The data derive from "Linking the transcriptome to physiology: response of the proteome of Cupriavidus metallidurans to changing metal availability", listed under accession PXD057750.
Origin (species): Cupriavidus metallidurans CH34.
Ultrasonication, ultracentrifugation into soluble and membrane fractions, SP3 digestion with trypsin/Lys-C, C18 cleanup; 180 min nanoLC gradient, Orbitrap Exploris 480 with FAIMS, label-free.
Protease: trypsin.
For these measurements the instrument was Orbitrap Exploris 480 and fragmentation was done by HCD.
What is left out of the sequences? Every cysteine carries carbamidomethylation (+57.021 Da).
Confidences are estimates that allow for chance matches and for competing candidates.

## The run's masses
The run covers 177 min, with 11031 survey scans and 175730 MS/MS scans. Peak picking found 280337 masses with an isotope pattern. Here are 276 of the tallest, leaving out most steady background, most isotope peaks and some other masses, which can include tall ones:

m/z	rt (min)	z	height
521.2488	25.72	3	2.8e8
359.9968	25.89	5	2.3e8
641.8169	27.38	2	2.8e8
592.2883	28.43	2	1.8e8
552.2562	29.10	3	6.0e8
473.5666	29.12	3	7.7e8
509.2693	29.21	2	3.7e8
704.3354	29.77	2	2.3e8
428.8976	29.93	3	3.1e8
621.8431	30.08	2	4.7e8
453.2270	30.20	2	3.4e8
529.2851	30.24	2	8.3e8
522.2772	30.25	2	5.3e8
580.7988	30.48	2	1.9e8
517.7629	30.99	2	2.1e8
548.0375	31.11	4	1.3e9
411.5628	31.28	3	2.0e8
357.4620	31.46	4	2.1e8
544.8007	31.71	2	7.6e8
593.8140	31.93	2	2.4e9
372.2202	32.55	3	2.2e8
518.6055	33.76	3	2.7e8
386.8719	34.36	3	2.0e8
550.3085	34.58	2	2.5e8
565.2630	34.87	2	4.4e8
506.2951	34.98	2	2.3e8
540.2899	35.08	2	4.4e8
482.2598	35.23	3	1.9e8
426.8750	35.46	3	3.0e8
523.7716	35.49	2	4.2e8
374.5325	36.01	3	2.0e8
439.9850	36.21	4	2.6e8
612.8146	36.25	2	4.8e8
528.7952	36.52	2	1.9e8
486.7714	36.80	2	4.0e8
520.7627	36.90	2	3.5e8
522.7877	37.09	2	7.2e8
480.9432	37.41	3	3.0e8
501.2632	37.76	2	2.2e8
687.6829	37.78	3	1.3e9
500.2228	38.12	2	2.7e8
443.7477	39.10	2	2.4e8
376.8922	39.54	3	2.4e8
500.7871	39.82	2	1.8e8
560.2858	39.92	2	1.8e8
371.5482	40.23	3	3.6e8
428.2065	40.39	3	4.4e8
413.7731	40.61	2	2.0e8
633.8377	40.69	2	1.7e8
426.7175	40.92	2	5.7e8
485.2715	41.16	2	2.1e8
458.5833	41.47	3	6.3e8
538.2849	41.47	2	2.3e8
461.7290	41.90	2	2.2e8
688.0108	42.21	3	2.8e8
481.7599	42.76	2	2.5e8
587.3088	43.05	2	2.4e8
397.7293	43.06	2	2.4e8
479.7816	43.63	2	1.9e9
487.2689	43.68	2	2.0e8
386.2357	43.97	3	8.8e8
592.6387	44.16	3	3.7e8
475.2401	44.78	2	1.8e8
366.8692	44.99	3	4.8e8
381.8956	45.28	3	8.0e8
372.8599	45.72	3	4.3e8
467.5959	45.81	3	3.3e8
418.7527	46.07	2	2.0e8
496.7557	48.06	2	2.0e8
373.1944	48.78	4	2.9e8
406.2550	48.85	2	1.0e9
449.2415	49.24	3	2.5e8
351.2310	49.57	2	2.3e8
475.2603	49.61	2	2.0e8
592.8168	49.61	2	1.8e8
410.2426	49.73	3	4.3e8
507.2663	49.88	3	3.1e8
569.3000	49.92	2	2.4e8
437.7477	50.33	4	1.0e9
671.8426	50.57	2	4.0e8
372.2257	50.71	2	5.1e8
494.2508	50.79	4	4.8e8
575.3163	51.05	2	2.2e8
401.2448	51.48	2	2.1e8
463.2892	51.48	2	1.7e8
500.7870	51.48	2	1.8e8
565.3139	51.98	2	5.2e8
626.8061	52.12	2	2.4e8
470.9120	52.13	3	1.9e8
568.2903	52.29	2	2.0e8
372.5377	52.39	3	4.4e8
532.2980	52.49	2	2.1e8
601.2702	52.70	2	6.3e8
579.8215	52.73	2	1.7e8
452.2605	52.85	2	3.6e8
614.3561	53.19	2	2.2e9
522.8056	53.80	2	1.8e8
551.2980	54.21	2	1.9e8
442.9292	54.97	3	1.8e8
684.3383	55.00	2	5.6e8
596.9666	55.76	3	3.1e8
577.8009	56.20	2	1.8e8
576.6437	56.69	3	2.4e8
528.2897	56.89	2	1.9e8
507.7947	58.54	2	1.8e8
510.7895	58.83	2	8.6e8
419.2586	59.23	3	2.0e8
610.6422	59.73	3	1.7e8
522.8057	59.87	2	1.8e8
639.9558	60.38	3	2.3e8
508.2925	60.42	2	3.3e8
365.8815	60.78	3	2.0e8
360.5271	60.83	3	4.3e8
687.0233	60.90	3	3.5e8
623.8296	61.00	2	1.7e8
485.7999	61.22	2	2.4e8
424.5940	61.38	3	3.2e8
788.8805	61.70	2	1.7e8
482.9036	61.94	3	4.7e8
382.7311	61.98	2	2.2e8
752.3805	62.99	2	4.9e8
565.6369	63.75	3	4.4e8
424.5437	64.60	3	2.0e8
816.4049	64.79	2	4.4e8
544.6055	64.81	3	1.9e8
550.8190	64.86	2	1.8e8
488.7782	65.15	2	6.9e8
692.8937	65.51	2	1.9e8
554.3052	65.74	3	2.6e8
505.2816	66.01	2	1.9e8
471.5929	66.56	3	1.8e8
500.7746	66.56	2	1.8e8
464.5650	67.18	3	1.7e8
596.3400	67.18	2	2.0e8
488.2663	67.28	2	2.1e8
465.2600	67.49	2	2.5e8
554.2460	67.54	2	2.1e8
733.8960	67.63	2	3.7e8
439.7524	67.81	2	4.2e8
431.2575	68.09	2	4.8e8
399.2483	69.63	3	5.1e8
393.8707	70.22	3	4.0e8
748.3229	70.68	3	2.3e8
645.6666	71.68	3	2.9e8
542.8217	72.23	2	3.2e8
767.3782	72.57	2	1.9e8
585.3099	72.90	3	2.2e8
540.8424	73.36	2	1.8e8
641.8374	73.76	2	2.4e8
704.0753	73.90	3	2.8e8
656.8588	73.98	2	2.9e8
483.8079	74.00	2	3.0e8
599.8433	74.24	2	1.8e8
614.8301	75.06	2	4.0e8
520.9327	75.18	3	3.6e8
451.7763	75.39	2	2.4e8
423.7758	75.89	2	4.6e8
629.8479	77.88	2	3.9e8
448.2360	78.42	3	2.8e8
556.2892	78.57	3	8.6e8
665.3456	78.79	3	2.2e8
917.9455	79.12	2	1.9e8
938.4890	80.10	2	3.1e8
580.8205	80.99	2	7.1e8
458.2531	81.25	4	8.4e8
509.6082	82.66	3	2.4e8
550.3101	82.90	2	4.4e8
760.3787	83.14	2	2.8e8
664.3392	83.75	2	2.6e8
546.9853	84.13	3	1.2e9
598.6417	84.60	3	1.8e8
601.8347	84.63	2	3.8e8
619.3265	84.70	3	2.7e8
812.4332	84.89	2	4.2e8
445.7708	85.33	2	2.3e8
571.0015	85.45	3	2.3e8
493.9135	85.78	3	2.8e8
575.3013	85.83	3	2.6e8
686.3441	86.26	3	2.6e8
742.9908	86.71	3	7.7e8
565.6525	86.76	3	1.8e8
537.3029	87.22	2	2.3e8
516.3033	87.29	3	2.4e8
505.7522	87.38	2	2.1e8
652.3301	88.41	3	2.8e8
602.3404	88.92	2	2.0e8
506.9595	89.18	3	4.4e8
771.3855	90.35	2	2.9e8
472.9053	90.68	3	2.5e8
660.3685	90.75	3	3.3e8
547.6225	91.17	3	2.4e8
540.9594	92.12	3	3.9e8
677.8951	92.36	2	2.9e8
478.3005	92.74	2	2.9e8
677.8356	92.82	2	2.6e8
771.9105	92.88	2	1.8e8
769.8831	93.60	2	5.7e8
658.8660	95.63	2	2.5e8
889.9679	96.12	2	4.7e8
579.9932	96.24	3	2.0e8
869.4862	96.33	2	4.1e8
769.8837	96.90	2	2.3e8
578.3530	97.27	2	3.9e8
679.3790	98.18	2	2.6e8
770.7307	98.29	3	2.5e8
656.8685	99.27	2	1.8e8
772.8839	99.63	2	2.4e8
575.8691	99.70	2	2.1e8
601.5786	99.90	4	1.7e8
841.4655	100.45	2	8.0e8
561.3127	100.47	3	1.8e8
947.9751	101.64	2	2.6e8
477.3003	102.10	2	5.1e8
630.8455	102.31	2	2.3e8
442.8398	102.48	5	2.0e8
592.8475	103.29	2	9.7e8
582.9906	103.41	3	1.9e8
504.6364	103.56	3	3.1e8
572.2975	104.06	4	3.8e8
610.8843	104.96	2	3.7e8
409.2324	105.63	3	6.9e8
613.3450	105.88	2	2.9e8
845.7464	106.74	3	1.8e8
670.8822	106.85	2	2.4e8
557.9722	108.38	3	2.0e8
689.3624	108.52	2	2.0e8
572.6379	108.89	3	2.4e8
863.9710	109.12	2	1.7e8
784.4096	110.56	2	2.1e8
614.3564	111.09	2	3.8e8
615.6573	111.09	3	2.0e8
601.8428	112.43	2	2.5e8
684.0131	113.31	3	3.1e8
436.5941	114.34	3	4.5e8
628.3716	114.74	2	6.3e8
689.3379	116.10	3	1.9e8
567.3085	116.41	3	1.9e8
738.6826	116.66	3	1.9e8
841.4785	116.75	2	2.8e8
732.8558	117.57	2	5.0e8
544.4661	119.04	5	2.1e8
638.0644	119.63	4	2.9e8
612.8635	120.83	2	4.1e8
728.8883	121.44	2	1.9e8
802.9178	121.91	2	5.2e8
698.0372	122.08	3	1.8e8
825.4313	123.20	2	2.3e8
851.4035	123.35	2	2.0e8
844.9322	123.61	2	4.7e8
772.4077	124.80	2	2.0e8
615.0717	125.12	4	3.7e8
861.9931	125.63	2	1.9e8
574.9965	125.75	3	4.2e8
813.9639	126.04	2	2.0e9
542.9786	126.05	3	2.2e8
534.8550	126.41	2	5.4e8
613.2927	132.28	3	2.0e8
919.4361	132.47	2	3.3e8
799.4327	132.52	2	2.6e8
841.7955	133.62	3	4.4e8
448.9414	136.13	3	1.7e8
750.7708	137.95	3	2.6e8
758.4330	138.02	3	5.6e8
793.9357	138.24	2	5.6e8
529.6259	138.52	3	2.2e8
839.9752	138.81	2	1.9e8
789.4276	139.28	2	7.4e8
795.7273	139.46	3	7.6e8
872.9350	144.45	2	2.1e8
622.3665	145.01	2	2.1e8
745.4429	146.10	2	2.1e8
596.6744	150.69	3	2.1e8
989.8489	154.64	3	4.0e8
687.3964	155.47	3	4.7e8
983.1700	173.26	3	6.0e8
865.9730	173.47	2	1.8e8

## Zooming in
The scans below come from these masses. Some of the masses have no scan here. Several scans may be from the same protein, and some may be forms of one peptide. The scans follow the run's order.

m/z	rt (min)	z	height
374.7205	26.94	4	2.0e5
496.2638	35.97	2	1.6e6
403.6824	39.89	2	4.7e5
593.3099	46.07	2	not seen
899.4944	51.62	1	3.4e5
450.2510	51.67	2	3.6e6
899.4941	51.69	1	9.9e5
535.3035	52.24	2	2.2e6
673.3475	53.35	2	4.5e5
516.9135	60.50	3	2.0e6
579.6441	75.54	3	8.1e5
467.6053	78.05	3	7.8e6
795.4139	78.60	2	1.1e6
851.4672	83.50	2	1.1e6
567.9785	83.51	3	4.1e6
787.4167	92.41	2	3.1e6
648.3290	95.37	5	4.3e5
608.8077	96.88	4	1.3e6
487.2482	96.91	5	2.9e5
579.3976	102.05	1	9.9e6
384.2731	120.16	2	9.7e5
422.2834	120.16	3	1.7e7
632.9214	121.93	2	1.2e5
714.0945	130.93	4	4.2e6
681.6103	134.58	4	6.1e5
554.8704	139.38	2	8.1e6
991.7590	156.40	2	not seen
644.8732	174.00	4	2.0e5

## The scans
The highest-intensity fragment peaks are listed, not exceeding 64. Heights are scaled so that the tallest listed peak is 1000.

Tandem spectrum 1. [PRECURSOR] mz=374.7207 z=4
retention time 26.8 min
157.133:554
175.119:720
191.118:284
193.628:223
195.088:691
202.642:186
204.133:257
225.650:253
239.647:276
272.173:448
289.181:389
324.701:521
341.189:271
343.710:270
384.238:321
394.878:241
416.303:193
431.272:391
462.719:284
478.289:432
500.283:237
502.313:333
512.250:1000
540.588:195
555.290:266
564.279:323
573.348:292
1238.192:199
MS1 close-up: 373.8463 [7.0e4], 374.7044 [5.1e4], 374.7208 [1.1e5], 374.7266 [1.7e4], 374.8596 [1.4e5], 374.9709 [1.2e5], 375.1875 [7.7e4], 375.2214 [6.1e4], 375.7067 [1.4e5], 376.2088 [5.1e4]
First choice: unidentified

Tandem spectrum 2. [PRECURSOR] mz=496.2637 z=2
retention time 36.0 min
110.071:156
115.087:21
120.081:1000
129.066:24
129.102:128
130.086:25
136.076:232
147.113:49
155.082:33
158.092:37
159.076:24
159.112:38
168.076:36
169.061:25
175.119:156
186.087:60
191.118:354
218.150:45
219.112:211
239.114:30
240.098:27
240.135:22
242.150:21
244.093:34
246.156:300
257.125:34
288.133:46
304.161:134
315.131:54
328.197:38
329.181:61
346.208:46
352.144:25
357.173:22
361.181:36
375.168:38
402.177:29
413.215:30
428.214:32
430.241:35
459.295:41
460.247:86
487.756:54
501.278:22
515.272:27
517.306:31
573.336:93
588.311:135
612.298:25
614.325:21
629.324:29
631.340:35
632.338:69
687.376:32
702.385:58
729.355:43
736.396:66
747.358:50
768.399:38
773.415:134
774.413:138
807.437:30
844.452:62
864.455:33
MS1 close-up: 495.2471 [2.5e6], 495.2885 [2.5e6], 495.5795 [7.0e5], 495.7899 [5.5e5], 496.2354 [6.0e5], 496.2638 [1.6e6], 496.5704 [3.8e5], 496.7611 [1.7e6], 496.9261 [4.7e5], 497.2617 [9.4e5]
First choice: FAANELQAK, 98%
From: Leucine/isoleucine/valine transporter subunit, ATP-binding component of ABC superfamily (livF5, Q1LHI5)
Marked peaks:
mz,ion
120.081,immonium F
191.118,a2
219.112,b2
773.415,y7
129.102,y1-H2O
844.452,y8
329.181,y3-NH3
186.087,internal AN
702.385,y6
315.131,internal ANE
487.756,precursor-NH3++
147.113,y1
346.208,y3
218.150,y2
459.295,y4
328.197,y3-H2O
158.092,internal AN-CO
244.093,internal NE
257.125,internal AAN
428.214,internal ANEL
130.086,y1-NH3
242.150,internal LQ
Apparently also in the isolation window: KEVTGNLDDTQLR (3+), giving y1 175.119, y4 517.306, b6 629.324, y5 632.338, y6 747.358

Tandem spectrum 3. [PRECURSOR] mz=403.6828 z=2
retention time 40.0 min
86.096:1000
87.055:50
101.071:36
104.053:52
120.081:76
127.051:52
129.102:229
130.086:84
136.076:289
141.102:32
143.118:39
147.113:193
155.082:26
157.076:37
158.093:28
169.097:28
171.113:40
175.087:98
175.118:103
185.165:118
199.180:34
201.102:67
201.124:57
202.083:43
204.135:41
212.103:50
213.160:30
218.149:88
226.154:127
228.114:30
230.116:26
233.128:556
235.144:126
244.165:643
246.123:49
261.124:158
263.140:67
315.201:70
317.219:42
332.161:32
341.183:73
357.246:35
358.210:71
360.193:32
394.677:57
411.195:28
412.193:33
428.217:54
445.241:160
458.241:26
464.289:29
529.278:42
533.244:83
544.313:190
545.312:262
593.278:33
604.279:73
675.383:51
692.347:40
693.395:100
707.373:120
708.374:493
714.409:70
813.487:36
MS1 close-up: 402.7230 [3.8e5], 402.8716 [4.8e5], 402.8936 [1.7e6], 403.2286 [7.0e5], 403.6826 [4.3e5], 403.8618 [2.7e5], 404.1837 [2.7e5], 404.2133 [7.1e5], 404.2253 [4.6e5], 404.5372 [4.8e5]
First choice: not identified

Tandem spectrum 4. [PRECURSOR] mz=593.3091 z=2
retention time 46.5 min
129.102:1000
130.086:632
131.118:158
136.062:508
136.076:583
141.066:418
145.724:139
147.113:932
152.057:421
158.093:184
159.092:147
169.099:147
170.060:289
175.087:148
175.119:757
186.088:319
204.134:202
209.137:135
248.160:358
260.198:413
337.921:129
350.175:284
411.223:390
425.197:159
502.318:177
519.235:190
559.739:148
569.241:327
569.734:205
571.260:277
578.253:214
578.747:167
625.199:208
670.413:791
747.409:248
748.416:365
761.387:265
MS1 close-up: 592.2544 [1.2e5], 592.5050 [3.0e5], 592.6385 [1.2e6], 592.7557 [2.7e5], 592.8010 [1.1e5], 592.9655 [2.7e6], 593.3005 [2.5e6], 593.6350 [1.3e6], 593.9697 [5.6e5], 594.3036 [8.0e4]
First choice: ANDNTPALEIK, 85%
From: Leucine/isoleucine/valine transporter subunit, ATP-binding component of ABC superfamily (livF5, Q1LHI5)
Marked peaks:
mz,ion
129.102,y1-H2O
147.113,y1
670.413,y6
130.086,y1-NH3
260.198,y2
411.223,internal PALE
186.088,b2
158.093,a2
502.318,y4

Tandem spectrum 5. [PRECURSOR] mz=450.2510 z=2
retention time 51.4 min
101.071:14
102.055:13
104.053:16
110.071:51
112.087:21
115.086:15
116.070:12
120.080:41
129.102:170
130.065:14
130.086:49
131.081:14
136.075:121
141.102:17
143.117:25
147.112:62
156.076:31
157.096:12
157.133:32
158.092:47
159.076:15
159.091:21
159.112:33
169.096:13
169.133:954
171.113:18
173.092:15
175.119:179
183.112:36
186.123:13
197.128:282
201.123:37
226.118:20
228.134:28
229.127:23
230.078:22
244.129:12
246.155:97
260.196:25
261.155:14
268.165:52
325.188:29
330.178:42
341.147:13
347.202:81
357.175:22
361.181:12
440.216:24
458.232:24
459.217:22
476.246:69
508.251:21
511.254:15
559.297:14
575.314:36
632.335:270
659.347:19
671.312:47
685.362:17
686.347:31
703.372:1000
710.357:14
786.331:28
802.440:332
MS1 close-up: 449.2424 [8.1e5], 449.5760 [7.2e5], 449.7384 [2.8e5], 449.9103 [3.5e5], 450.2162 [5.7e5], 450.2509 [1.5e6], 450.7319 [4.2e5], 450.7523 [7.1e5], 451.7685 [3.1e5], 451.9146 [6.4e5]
First choice: PVAGVETAR, 99%
From: Dienelactone hydrolase (Carboxymethylenebutenolidase) (Rmet_3321, Q1LI33)
Marked peaks:
mz,ion
703.372,y7
169.133,a2
802.440,y8
197.128,b2
632.335,y6
175.119,y1
129.102,internal GV-CO
246.155,y2
347.202,y3
476.246,y4
268.165,b3
158.092,y1-NH3
330.178,y3-NH3
575.314,y5
686.347,y7-NH3
325.188,b4
228.134,internal VAG
143.117,internal VA-CO
458.232,y4-H2O
229.127,y2-NH3
459.217,y4-NH3
357.175,internal AGVE
112.087,immonium R-NH3
171.113,internal VA
685.362,y7-H2O
173.092,internal TA
102.055,immonium E
157.096,internal GV

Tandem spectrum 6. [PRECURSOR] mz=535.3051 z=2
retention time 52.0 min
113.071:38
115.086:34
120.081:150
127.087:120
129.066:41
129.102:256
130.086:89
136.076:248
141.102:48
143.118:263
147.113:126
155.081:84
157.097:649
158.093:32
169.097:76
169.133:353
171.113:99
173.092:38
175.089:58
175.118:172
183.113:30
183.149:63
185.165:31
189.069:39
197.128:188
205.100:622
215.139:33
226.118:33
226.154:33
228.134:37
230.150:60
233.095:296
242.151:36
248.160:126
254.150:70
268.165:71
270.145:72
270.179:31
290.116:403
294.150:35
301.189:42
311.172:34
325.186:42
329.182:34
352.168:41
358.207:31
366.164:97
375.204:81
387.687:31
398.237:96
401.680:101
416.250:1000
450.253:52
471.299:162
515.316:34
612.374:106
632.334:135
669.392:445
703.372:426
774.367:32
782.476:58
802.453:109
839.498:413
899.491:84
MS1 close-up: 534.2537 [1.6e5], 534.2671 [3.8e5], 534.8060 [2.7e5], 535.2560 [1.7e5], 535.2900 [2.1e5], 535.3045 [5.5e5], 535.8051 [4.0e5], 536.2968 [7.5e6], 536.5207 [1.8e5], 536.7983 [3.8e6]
Compared with scan 5, the neutral mass is about 170.11 Da heavier. The peaks in common include scan 5's y1, y6 and y7.
First choice: GLPVAGVETAR, 65%
From: Dienelactone hydrolase (Carboxymethylenebutenolidase) (Rmet_3321, Q1LI33), if the peptide is right
Marked peaks:
mz,ion
703.372,y7
143.118,a2
175.118,y1
632.334,y6
171.113,b2
899.491,y9
268.165,b3
450.253,y9++
158.093,y1-NH3
Apparently also in the isolation window: TMGIGPVPATK (2+), giving y1 147.113, b2 233.095, y2 248.160, b3 290.116, y4 416.250, y5 515.316, y6 612.374, y7 669.392, y8 782.476, y9 839.498

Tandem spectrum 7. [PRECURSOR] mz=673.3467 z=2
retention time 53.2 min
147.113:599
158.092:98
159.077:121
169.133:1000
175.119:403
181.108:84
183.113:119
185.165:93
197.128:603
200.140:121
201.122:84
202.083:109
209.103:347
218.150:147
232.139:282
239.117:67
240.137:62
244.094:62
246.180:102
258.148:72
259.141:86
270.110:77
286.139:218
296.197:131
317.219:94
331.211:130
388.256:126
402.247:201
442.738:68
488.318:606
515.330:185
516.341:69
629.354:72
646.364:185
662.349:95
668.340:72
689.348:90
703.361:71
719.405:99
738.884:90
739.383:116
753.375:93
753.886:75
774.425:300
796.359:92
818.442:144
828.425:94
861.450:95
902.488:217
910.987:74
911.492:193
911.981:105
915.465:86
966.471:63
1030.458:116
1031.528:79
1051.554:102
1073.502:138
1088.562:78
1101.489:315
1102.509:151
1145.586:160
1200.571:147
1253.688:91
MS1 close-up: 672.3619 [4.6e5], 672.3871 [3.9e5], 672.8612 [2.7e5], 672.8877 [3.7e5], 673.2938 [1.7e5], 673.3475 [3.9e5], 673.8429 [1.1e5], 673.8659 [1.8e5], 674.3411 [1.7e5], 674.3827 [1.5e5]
First choice: LSGGEQQMLAVGR, 99%
From: Leucine/isoleucine/valine transporter subunit, ATP-binding component of ABC superfamily (livF5, Q1LHI5)
Marked peaks:
mz,ion
175.119,y1
774.425,y7
232.139,y2
902.488,y8
402.247,y4
515.330,y5
646.364,y6
1145.586,y11
331.211,y3
183.113,b2-H2O
202.083,internal SGG
158.092,y1-NH3
201.122,b2
1031.528,y9
1088.562,y10
258.148,b3
629.354,y6-NH3
240.137,b3-H2O
244.094,internal GGE

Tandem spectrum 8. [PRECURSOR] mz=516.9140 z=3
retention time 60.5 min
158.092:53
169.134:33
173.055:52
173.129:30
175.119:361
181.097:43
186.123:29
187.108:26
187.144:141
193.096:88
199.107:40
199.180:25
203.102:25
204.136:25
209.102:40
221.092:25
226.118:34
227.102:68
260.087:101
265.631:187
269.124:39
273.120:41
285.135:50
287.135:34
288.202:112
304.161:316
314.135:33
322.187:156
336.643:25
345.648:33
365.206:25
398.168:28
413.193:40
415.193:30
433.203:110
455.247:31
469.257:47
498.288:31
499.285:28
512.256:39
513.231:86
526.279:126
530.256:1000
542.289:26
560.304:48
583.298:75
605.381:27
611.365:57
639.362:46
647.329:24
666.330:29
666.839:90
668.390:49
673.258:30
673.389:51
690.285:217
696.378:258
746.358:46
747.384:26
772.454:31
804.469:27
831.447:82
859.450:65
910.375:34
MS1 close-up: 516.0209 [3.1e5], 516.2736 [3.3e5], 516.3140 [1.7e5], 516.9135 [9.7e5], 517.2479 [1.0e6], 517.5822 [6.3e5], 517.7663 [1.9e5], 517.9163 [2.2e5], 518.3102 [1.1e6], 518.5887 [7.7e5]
First choice: IAHFGIGYCPEER, 99%
From: Leucine/isoleucine/valine transporter subunit, ATP-binding component of ABC superfamily (livF5, Q1LHI5)
Marked peaks:
mz,ion
530.256,y4
175.119,y1
304.161,y2
696.378,b7
690.285,y5
265.631,y4++
322.187,b3
526.279,b5
433.203,y3
193.096,internal GY-CO
513.231,y4-NH3
831.447,a8
227.102,internal PE
859.450,b8
611.365,a6
158.092,y1-NH3
285.135,internal HF
668.390,a7
469.257,b4
639.362,b6
209.102,internal AH
199.107,internal PE-CO
413.193,internal AHFG
287.135,y2-NH3
910.375,y7
345.648,y5++
415.193,y3-H2O
673.258,y5-NH3
336.643,y5-H2O++
221.092,internal GY

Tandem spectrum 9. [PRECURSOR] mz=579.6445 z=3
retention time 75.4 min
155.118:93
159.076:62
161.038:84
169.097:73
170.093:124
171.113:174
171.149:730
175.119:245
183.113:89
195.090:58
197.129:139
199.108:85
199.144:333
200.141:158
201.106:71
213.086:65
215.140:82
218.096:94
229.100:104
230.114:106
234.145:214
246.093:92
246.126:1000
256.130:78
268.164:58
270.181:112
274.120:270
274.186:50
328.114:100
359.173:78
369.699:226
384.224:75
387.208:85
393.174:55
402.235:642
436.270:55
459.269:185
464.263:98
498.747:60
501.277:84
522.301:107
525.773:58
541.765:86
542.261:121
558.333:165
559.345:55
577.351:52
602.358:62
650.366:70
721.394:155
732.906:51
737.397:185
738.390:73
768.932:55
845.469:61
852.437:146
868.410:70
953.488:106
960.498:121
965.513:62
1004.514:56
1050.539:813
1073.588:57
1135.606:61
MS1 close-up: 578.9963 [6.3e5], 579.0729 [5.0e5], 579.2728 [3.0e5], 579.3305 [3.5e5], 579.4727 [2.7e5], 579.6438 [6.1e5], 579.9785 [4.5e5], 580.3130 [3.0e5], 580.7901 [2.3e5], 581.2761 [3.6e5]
First choice: unknown

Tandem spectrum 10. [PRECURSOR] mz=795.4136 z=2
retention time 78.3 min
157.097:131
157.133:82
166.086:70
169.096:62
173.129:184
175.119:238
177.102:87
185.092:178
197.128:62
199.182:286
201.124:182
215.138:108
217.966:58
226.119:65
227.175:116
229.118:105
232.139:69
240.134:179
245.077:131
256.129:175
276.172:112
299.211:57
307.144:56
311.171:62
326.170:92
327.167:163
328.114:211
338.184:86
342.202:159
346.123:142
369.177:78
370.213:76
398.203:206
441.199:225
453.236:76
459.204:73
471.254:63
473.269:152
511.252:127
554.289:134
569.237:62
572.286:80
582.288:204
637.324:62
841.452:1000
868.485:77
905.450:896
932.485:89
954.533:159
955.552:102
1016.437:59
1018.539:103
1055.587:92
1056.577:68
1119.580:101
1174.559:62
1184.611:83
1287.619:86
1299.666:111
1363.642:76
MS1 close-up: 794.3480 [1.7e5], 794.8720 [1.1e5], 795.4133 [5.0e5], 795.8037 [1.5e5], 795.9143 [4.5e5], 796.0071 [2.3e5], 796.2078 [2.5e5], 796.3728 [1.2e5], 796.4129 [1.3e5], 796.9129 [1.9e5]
First choice: LLDETLPSNTLM(ox)AR, 90%
From: Dienelactone hydrolase (Carboxymethylenebutenolidase) (Rmet_3321, Q1LI33)
Marked peaks:
mz,ion
841.452,y8-CH4SO
905.450,y8
199.182,a2
175.119,y1
328.114,internal DET-H2O
342.202,b3
954.533,y9-CH4SO
346.123,internal DET
554.289,b5-H2O
227.175,b2
1018.539,y9
1119.580,y10
1055.587,y10-CH4SO
572.286,b5
453.236,y8++
1363.642,y12
471.254,b4

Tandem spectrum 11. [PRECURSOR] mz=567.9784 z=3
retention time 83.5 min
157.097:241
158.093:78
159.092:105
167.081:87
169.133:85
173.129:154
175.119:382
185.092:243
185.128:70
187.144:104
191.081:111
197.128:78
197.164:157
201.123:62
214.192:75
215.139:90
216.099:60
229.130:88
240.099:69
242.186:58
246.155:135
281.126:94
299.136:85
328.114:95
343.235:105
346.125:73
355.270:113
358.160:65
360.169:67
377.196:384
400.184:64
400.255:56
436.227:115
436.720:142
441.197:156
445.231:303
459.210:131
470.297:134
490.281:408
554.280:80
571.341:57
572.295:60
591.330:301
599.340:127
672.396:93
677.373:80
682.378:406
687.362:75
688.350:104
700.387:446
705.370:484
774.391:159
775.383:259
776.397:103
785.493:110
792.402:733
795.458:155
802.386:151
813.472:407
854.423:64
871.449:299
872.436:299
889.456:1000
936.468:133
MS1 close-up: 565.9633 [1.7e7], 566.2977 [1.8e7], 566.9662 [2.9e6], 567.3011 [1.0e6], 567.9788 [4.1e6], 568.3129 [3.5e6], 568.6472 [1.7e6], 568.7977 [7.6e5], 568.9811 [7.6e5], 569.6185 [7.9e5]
First choice: KLLDETLPSNTLMAR, 99%
From: Dienelactone hydrolase (Carboxymethylenebutenolidase) (Rmet_3321, Q1LI33)
Marked peaks:
mz,ion
889.456,y8
792.402,y7
705.370,y6
700.387,b6
490.281,y4
813.472,b7
682.378,b6-H2O
377.196,y3
175.119,y1
445.231,y8++
591.330,y5
871.449,y8-H2O
872.436,y8-NH3
775.383,y7-NH3
185.092,internal PS
157.097,internal PS-CO
774.391,y7-H2O
795.458,b7-H2O
436.720,y8-NH3++
246.155,y2
470.297,b4
459.210,internal LDET
599.340,b5
436.227,y8-H2O++
355.270,b3
187.144,internal TL-CO
688.350,y6-NH3
328.114,internal DET-H2O
281.126,internal PSN-H2O
672.396,a6
215.139,internal TL
229.130,y2-NH3
167.081,internal PS-H2O
169.133,b3-H2O++
299.136,internal PSN
197.128,internal TL-H2O
158.093,y1-NH3
687.362,y6-H2O
214.192,a2
346.125,internal DET
360.169,y3-NH3
358.160,internal LDE
400.184,internal PSNT
216.099,internal NT
242.186,b2
571.341,a5

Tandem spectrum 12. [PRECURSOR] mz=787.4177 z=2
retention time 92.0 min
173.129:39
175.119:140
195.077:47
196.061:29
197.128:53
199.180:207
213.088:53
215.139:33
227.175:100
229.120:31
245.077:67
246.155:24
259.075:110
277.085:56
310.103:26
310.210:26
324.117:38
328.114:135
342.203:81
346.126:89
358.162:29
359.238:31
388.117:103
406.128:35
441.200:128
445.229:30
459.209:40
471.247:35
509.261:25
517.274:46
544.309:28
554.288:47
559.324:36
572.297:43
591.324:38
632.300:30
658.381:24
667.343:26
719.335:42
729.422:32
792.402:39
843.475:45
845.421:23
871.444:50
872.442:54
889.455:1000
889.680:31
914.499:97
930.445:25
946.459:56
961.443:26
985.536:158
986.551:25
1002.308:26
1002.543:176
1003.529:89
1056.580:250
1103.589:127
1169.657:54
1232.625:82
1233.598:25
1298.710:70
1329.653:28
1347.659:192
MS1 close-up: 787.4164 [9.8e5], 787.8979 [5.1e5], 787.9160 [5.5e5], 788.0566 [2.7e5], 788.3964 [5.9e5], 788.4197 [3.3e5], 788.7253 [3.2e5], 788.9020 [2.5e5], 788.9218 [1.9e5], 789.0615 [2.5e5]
Compared with scan 10, the neutral mass is about 15.99 Da lighter. The peaks in common include scan 10's b2, b3, b4, b5 and y1. Moved by the same mass, divided by the ion's charge: scan 10's y8 to 889.455, y8++ to 445.229, y9 to 1002.543, y10 to 1103.589, y12 to 1347.659.
First choice: LLDETLPSNTLMAR, 99%
From: Dienelactone hydrolase (Carboxymethylenebutenolidase) (Rmet_3321, Q1LI33)
Marked peaks:
mz,ion
889.455,y8
199.180,a2
1347.659,y12
1002.543,y9
175.119,y1
328.114,internal DET-H2O
1103.589,y10
227.175,b2
346.126,internal DET
1232.625,y11
342.203,b3
245.077,internal DE
872.442,y8-NH3
197.128,internal TL-H2O
871.444,y8-H2O
554.288,b5-H2O
572.297,b5
459.209,internal LDET
792.402,y7
591.324,y5
471.247,b4
215.139,internal TL
229.120,internal LD
445.229,y8++
358.162,internal LDE
1329.653,y12-H2O
246.155,y2
Apparently also in the isolation window: EM(ox)EIAAANAVAELAR (2+), giving b2 277.085, y3 359.238, b3 406.128, y7 729.422, y9 914.499, y10 985.536, y11 1056.580, y12 1169.657, y13 1298.710

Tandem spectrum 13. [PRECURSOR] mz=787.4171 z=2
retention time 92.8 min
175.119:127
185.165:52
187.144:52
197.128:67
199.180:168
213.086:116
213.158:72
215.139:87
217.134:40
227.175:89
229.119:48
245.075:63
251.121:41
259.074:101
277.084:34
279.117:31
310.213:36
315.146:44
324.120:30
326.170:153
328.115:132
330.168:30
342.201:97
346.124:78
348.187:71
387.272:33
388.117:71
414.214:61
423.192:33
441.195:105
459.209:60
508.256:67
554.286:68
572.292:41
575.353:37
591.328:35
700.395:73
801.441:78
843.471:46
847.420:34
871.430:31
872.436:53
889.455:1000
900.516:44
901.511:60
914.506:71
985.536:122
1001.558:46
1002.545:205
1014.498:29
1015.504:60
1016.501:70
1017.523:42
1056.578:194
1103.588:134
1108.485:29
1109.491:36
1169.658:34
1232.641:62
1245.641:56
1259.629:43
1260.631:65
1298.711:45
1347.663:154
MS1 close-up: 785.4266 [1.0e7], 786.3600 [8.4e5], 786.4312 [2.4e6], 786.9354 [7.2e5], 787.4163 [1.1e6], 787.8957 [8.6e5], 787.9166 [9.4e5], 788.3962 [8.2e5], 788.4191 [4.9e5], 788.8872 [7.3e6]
The same precursor as scan 12. Recurring here: scan 12's b5, y1, y5, y8, y9, y10, y11 and y12.
First choice: LLDETLPSNTLMAR, 99%
From: Dienelactone hydrolase (Carboxymethylenebutenolidase) (Rmet_3321, Q1LI33)
Marked peaks:
mz,ion
889.455,y8
1002.545,y9
199.180,a2
1347.663,y12
1103.588,y10
328.115,internal DET-H2O
175.119,y1
342.201,b3
227.175,b2
215.139,internal TL
346.124,internal DET
554.286,b5-H2O
197.128,internal TL-H2O
245.075,internal DE
1232.641,y11
459.209,internal LDET
872.436,y8-NH3
187.144,internal TL-CO
229.119,internal LD
572.292,b5
591.328,y5
Apparently also in the isolation window: EM(ox)EIAAANAVAELAR (2+), giving b2 277.084, y8 843.471, y9 914.506, y10 985.536, y11 1056.578, y12 1169.658, y13 1298.711

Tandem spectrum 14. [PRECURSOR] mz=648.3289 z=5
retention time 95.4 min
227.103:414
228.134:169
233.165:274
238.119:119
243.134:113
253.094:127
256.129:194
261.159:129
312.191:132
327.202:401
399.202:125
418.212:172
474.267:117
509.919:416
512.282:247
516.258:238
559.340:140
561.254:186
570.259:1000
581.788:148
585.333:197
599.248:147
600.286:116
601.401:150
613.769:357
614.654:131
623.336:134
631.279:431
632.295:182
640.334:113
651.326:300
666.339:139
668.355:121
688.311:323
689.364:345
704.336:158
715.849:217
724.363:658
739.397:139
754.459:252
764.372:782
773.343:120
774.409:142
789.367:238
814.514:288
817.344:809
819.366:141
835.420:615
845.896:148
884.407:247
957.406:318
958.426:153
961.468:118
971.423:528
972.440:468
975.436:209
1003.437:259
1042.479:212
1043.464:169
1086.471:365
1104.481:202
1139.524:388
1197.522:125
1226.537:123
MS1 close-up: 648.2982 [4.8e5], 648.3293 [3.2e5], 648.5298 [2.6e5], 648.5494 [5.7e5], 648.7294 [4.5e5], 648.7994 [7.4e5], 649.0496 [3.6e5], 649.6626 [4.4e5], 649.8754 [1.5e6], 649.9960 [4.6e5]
First choice: no peptide assigned

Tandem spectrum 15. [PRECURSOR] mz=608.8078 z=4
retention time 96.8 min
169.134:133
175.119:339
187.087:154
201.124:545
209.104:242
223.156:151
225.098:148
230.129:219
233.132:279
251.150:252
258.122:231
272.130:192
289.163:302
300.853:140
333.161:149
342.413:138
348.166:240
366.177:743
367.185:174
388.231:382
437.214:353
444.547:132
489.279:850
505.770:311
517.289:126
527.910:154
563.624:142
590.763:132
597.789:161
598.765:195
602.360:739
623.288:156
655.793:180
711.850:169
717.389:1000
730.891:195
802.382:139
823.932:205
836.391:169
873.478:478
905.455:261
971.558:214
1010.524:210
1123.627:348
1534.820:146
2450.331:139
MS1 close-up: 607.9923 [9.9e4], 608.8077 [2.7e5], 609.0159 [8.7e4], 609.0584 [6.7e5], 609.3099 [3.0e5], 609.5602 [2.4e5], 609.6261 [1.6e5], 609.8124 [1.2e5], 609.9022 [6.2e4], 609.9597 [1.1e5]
First choice: DLHAWYGESHILHGVDLTVNR, 99%
From: Leucine/isoleucine/valine transporter subunit, ATP-binding component of ABC superfamily (livF5, Q1LHI5)
Marked peaks:
mz,ion
717.389,y6
489.279,y4
366.177,b3
602.360,y5
201.124,a2
873.478,y8
388.231,y3
437.214,b4
1123.627,y10
175.119,y1
505.770,y9++
289.163,y2
905.455,y16++
251.150,internal LH
209.104,internal HA
348.166,b3-H2O
258.122,internal AW
230.129,internal AW-CO
1010.524,y9
823.932,y15++
598.765,b10++
730.891,y13++
272.130,y2-NH3
711.850,b12++
623.288,b5
223.156,internal LH-CO
225.098,internal SH

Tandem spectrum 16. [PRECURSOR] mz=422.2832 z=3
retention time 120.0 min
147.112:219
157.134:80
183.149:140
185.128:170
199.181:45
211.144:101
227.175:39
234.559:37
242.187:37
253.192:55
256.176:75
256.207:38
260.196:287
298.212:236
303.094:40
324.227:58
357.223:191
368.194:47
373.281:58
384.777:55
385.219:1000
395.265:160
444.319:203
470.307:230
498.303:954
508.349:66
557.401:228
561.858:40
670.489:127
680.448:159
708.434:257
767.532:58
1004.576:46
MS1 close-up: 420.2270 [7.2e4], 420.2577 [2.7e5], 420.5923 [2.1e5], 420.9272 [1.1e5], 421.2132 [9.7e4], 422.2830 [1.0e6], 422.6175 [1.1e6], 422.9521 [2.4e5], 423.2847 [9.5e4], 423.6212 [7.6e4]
First choice: RVEIPLIAIIK, 99%
From: Dienelactone hydrolase (Carboxymethylenebutenolidase) (Rmet_3321, Q1LI33)
Marked peaks:
mz,ion
385.219,b3
498.303,b4
260.196,y2
708.434,b6
298.212,internal LIA
470.307,a4
557.401,y5
147.112,y1
444.319,y4
357.223,a3
185.128,internal IA
395.265,internal PLIA
680.448,a6
183.149,internal IP-CO
670.489,y6
211.144,internal IP
157.134,internal IA-CO
256.176,b2
508.349,internal PLIAI
373.281,y3
767.532,y7
324.227,internal IPL
368.194,b3-NH3
199.181,internal LI-CO
227.175,internal LI
242.187,y2-H2O

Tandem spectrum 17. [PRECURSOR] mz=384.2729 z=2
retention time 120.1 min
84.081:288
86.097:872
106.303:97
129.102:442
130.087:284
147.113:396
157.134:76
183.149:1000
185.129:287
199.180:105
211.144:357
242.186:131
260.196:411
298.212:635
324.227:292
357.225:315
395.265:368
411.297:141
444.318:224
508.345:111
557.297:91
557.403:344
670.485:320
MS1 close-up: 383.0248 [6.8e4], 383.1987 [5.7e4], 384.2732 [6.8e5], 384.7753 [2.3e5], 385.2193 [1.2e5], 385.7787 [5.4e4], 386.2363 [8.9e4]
Against scan 16, the neutral mass is about 497.30 Da lighter. The two peak together, so the shorter may have broken off the longer in the ion source. The peaks in common include that scan's y1, y2, y4, y5 and y6. Moved by the same mass: that scan's b6 to 211.144 (b2 here).
First choice: PLIAIIK, 98%
From: Dienelactone hydrolase (Carboxymethylenebutenolidase) (Rmet_3321, Q1LI33)
Marked peaks:
mz,ion
183.149,a2
86.097,immonium L/I
298.212,internal LIA
129.102,y1-H2O
260.196,y2
147.113,y1
395.265,b4
211.144,b2
557.403,y5
670.485,y6
324.227,b3
84.081,immonium K-NH3
185.129,internal IA
130.087,y1-NH3
444.318,y4
411.297,internal LIAI
242.186,y2-H2O
508.345,b5
157.134,internal IA-CO

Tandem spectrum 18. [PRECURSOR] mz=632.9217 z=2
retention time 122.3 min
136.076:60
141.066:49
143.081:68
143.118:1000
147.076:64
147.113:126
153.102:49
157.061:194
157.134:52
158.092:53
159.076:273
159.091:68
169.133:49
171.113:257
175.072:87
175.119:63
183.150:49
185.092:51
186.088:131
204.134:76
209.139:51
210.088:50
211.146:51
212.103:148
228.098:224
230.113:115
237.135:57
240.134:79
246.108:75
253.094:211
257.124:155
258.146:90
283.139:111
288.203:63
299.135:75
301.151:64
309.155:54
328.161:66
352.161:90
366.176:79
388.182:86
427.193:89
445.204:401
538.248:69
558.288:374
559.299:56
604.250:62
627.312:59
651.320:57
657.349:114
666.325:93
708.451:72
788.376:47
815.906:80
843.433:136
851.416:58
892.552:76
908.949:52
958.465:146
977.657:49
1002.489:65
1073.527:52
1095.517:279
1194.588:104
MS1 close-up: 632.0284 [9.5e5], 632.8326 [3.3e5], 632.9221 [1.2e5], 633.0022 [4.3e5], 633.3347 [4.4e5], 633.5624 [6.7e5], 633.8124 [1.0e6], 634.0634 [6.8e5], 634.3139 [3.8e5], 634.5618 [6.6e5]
Compared with scan 17, this peptide measures about 497.30 Da heavier. The peaks in common include scan 17's y1. Shifted by that mass: that scan's b2 to 708.451 (b6 here), b4 to 892.552 (b8 here).
First choice: RVEIPLIAIIK, 90%
From: Dienelactone hydrolase (Carboxymethylenebutenolidase) (Rmet_3321, Q1LI33)
Marked peaks:
mz,ion
147.113,y1
892.552,b8
708.451,b6

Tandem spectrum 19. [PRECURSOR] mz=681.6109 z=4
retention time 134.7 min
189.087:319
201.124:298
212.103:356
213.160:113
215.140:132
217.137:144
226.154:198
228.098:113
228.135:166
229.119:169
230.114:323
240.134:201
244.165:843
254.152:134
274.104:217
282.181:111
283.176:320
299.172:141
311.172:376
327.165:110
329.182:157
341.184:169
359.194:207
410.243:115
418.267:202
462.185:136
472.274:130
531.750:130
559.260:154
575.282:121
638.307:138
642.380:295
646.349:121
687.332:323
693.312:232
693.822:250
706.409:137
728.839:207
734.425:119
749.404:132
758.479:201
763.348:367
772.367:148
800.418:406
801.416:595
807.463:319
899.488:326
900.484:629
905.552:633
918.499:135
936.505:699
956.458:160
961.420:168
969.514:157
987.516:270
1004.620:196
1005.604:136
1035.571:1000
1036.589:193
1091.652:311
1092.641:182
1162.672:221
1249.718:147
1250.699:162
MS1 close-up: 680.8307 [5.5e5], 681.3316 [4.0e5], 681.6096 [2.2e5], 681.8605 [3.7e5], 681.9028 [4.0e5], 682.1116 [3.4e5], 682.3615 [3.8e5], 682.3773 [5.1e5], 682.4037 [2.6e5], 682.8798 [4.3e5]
First choice: LYHEHIYWDQASVLVQVGLLDPK, 90%
From: Dienelactone hydrolase (Carboxymethylenebutenolidase) (Rmet_3321, Q1LI33)
Marked peaks:
mz,ion
244.165,y2
763.348,b12-H2O++
642.380,y6
693.312,b10++
359.194,y3
728.839,b11++
226.154,y2-H2O
341.184,y3-H2O
956.458,b7
772.367,b12++
472.274,y4
Apparently also in the isolation window: AGTVVETIDAFLK (2+), giving b3 230.114, b4 329.182, y6 706.409, y7 807.463, y8 936.505, y9 1035.571

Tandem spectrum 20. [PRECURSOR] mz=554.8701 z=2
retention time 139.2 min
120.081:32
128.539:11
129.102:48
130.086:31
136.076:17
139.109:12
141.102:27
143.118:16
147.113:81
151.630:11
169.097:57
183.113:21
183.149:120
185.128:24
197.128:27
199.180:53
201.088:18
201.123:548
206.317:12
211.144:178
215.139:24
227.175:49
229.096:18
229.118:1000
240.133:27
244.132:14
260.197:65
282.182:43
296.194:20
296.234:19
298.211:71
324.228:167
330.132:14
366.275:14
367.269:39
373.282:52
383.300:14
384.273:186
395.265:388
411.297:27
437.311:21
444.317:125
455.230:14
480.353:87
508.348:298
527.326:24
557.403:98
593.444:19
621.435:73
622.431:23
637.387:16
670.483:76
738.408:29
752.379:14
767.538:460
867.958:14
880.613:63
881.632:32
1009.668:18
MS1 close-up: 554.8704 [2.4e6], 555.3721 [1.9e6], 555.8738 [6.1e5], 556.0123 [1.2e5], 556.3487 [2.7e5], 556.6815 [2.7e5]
Compared with scan 16, the neutral mass is about 156.10 Da lighter. The peaks in common include scan 16's y1, y2, y3, y4, y5, y6 and y7. Shifted by that mass: that scan's b3 to 229.118 (b2 here).
First choice: VEIPLIAIIK, 99%
From: Dienelactone hydrolase (Carboxymethylenebutenolidase) (Rmet_3321, Q1LI33)
Marked peaks:
mz,ion
229.118,b2
201.123,a2
767.538,y7
395.265,internal PLIA
508.348,internal PLIAI
384.273,y7++
211.144,internal IP
324.228,internal IPL
444.317,y4
183.149,internal IP-CO
557.403,y5
147.113,y1
670.483,y6
621.435,internal PLIAII
298.211,internal LIA
260.197,y2
880.613,y8
199.180,internal LI-CO
373.282,y3
227.175,internal LI
129.102,y1-H2O
130.086,y1-NH3
411.297,internal LIAI
185.128,internal IA
437.311,internal IPLI
1009.668,y9

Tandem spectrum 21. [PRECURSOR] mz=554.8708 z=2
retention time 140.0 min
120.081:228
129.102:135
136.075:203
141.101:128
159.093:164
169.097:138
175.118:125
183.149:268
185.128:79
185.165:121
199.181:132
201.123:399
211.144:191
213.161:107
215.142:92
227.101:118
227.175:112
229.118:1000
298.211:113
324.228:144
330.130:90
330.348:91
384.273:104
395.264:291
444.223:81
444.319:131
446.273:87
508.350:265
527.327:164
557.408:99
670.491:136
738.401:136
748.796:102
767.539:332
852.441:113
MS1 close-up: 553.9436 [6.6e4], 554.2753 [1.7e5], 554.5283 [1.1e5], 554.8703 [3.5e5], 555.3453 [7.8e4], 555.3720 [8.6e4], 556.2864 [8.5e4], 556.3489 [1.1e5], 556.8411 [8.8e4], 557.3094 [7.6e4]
Same precursor as scan 20. Shared peaks include that scan's b2, y4, y5, y6, y7 and y7++.
First choice: VEIPLIAIIK, 99%
From: Dienelactone hydrolase (Carboxymethylenebutenolidase) (Rmet_3321, Q1LI33)
Marked peaks:
mz,ion
229.118,b2
201.123,a2
767.539,y7
395.264,internal PLIA
508.350,internal PLIAI
324.228,internal IPL
670.491,y6
129.102,y1-H2O
444.319,y4
298.211,internal LIA
384.273,y7++
557.408,y5

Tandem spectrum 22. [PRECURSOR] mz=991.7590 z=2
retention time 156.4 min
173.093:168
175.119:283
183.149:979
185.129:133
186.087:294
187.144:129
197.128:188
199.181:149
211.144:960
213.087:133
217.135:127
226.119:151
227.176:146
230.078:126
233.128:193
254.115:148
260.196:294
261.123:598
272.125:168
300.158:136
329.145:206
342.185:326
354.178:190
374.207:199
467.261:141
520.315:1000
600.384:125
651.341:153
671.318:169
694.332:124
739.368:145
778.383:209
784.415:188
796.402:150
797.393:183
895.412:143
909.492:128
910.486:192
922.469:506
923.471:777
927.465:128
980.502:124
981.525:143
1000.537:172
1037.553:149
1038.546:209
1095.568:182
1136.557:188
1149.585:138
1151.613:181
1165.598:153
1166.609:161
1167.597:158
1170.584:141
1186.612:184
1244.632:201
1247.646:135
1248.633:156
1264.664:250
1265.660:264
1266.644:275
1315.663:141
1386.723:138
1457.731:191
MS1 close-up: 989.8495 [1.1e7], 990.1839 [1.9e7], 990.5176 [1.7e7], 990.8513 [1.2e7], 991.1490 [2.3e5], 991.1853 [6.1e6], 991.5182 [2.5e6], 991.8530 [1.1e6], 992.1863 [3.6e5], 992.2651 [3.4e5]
First choice: unidentified

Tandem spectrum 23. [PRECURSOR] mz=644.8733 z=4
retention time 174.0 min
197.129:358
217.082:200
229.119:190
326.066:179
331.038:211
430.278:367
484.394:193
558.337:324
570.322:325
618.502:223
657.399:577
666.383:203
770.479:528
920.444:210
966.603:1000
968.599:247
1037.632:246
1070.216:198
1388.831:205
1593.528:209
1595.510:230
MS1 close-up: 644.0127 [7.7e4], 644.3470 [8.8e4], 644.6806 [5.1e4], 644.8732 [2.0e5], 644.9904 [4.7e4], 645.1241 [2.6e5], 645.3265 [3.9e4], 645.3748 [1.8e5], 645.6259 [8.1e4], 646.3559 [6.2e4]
First choice: TGANLLLLDEISEGLAPVIVQALAR, 90%
From: Leucine/isoleucine/valine transporter subunit, ATP-binding component of ABC superfamily (livF5, Q1LHI5)
Marked peaks:
mz,ion
966.603,y9
657.399,y6
770.479,y7
430.278,y4
197.129,internal PV
570.322,b6
558.337,y5
1037.632,y10
666.383,b7-NH3
217.082,internal SE

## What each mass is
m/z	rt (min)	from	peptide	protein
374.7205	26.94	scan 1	no label	-
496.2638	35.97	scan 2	FAANELQAK	livF5
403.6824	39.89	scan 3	no label	-
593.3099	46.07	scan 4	ANDNTPALEIK	livF5
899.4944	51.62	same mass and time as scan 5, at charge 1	PVAGVETAR	Dienelactone hydrolase (Carboxymethylenebutenolidase) (Q1LI33)
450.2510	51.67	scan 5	PVAGVETAR	Dienelactone hydrolase (Carboxymethylenebutenolidase) (Q1LI33)
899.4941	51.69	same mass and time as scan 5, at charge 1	PVAGVETAR	Dienelactone hydrolase (Carboxymethylenebutenolidase) (Q1LI33)
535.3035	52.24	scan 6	GLPVAGVETAR (uncertain)	Dienelactone hydrolase (Carboxymethylenebutenolidase) (Q1LI33), if the peptide is right
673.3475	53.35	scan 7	LSGGEQQMLAVGR	livF5
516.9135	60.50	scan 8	IAHFGIGYCPEER	livF5
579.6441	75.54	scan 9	no label	-
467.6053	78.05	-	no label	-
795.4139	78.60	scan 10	LLDETLPSNTLM(ox)AR	Dienelactone hydrolase (Carboxymethylenebutenolidase) (Q1LI33)
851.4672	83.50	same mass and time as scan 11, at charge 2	KLLDETLPSNTLMAR	Dienelactone hydrolase (Carboxymethylenebutenolidase) (Q1LI33)
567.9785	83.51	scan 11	KLLDETLPSNTLMAR	Dienelactone hydrolase (Carboxymethylenebutenolidase) (Q1LI33)
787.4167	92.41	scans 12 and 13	LLDETLPSNTLMAR	Dienelactone hydrolase (Carboxymethylenebutenolidase) (Q1LI33)
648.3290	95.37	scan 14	no label	-
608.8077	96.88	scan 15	DLHAWYGESHILHGVDLTVNR	livF5
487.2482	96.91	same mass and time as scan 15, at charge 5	DLHAWYGESHILHGVDLTVNR	livF5
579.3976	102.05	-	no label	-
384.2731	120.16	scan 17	PLIAIIK	Dienelactone hydrolase (Carboxymethylenebutenolidase) (Q1LI33)
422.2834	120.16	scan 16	RVEIPLIAIIK	Dienelactone hydrolase (Carboxymethylenebutenolidase) (Q1LI33)
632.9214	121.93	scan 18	RVEIPLIAIIK	Dienelactone hydrolase (Carboxymethylenebutenolidase) (Q1LI33)
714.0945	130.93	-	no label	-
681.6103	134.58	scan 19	LYHEHIYWDQASVLVQVGLLDPK	Dienelactone hydrolase (Carboxymethylenebutenolidase) (Q1LI33)
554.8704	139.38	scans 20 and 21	VEIPLIAIIK	Dienelactone hydrolase (Carboxymethylenebutenolidase) (Q1LI33)
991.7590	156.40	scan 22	no label	-
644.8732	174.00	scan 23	TGANLLLLDEISEGLAPVIVQALAR	livF5

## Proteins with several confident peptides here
- Scans 2, 4, 7, 8, 15 and 23: 6 peptides of Leucine/isoleucine/valine transporter subunit, ATP-binding component of ABC superfamily (livF5, Q1LHI5). These scans cover residues 2-33, 80-92, 142-154, 158-182 and 223-231 of its 241 residues.
- Scans 5, 10, 11, 12, 13, 16, 17, 18, 19, 20 and 21: 7 peptides of Dienelactone hydrolase (Carboxymethylenebutenolidase) (Rmet_3321, Q1LI33). These scans cover residues 338-348, 354-376 and 379-402 of its 409 residues. Scan 6 may belong here too.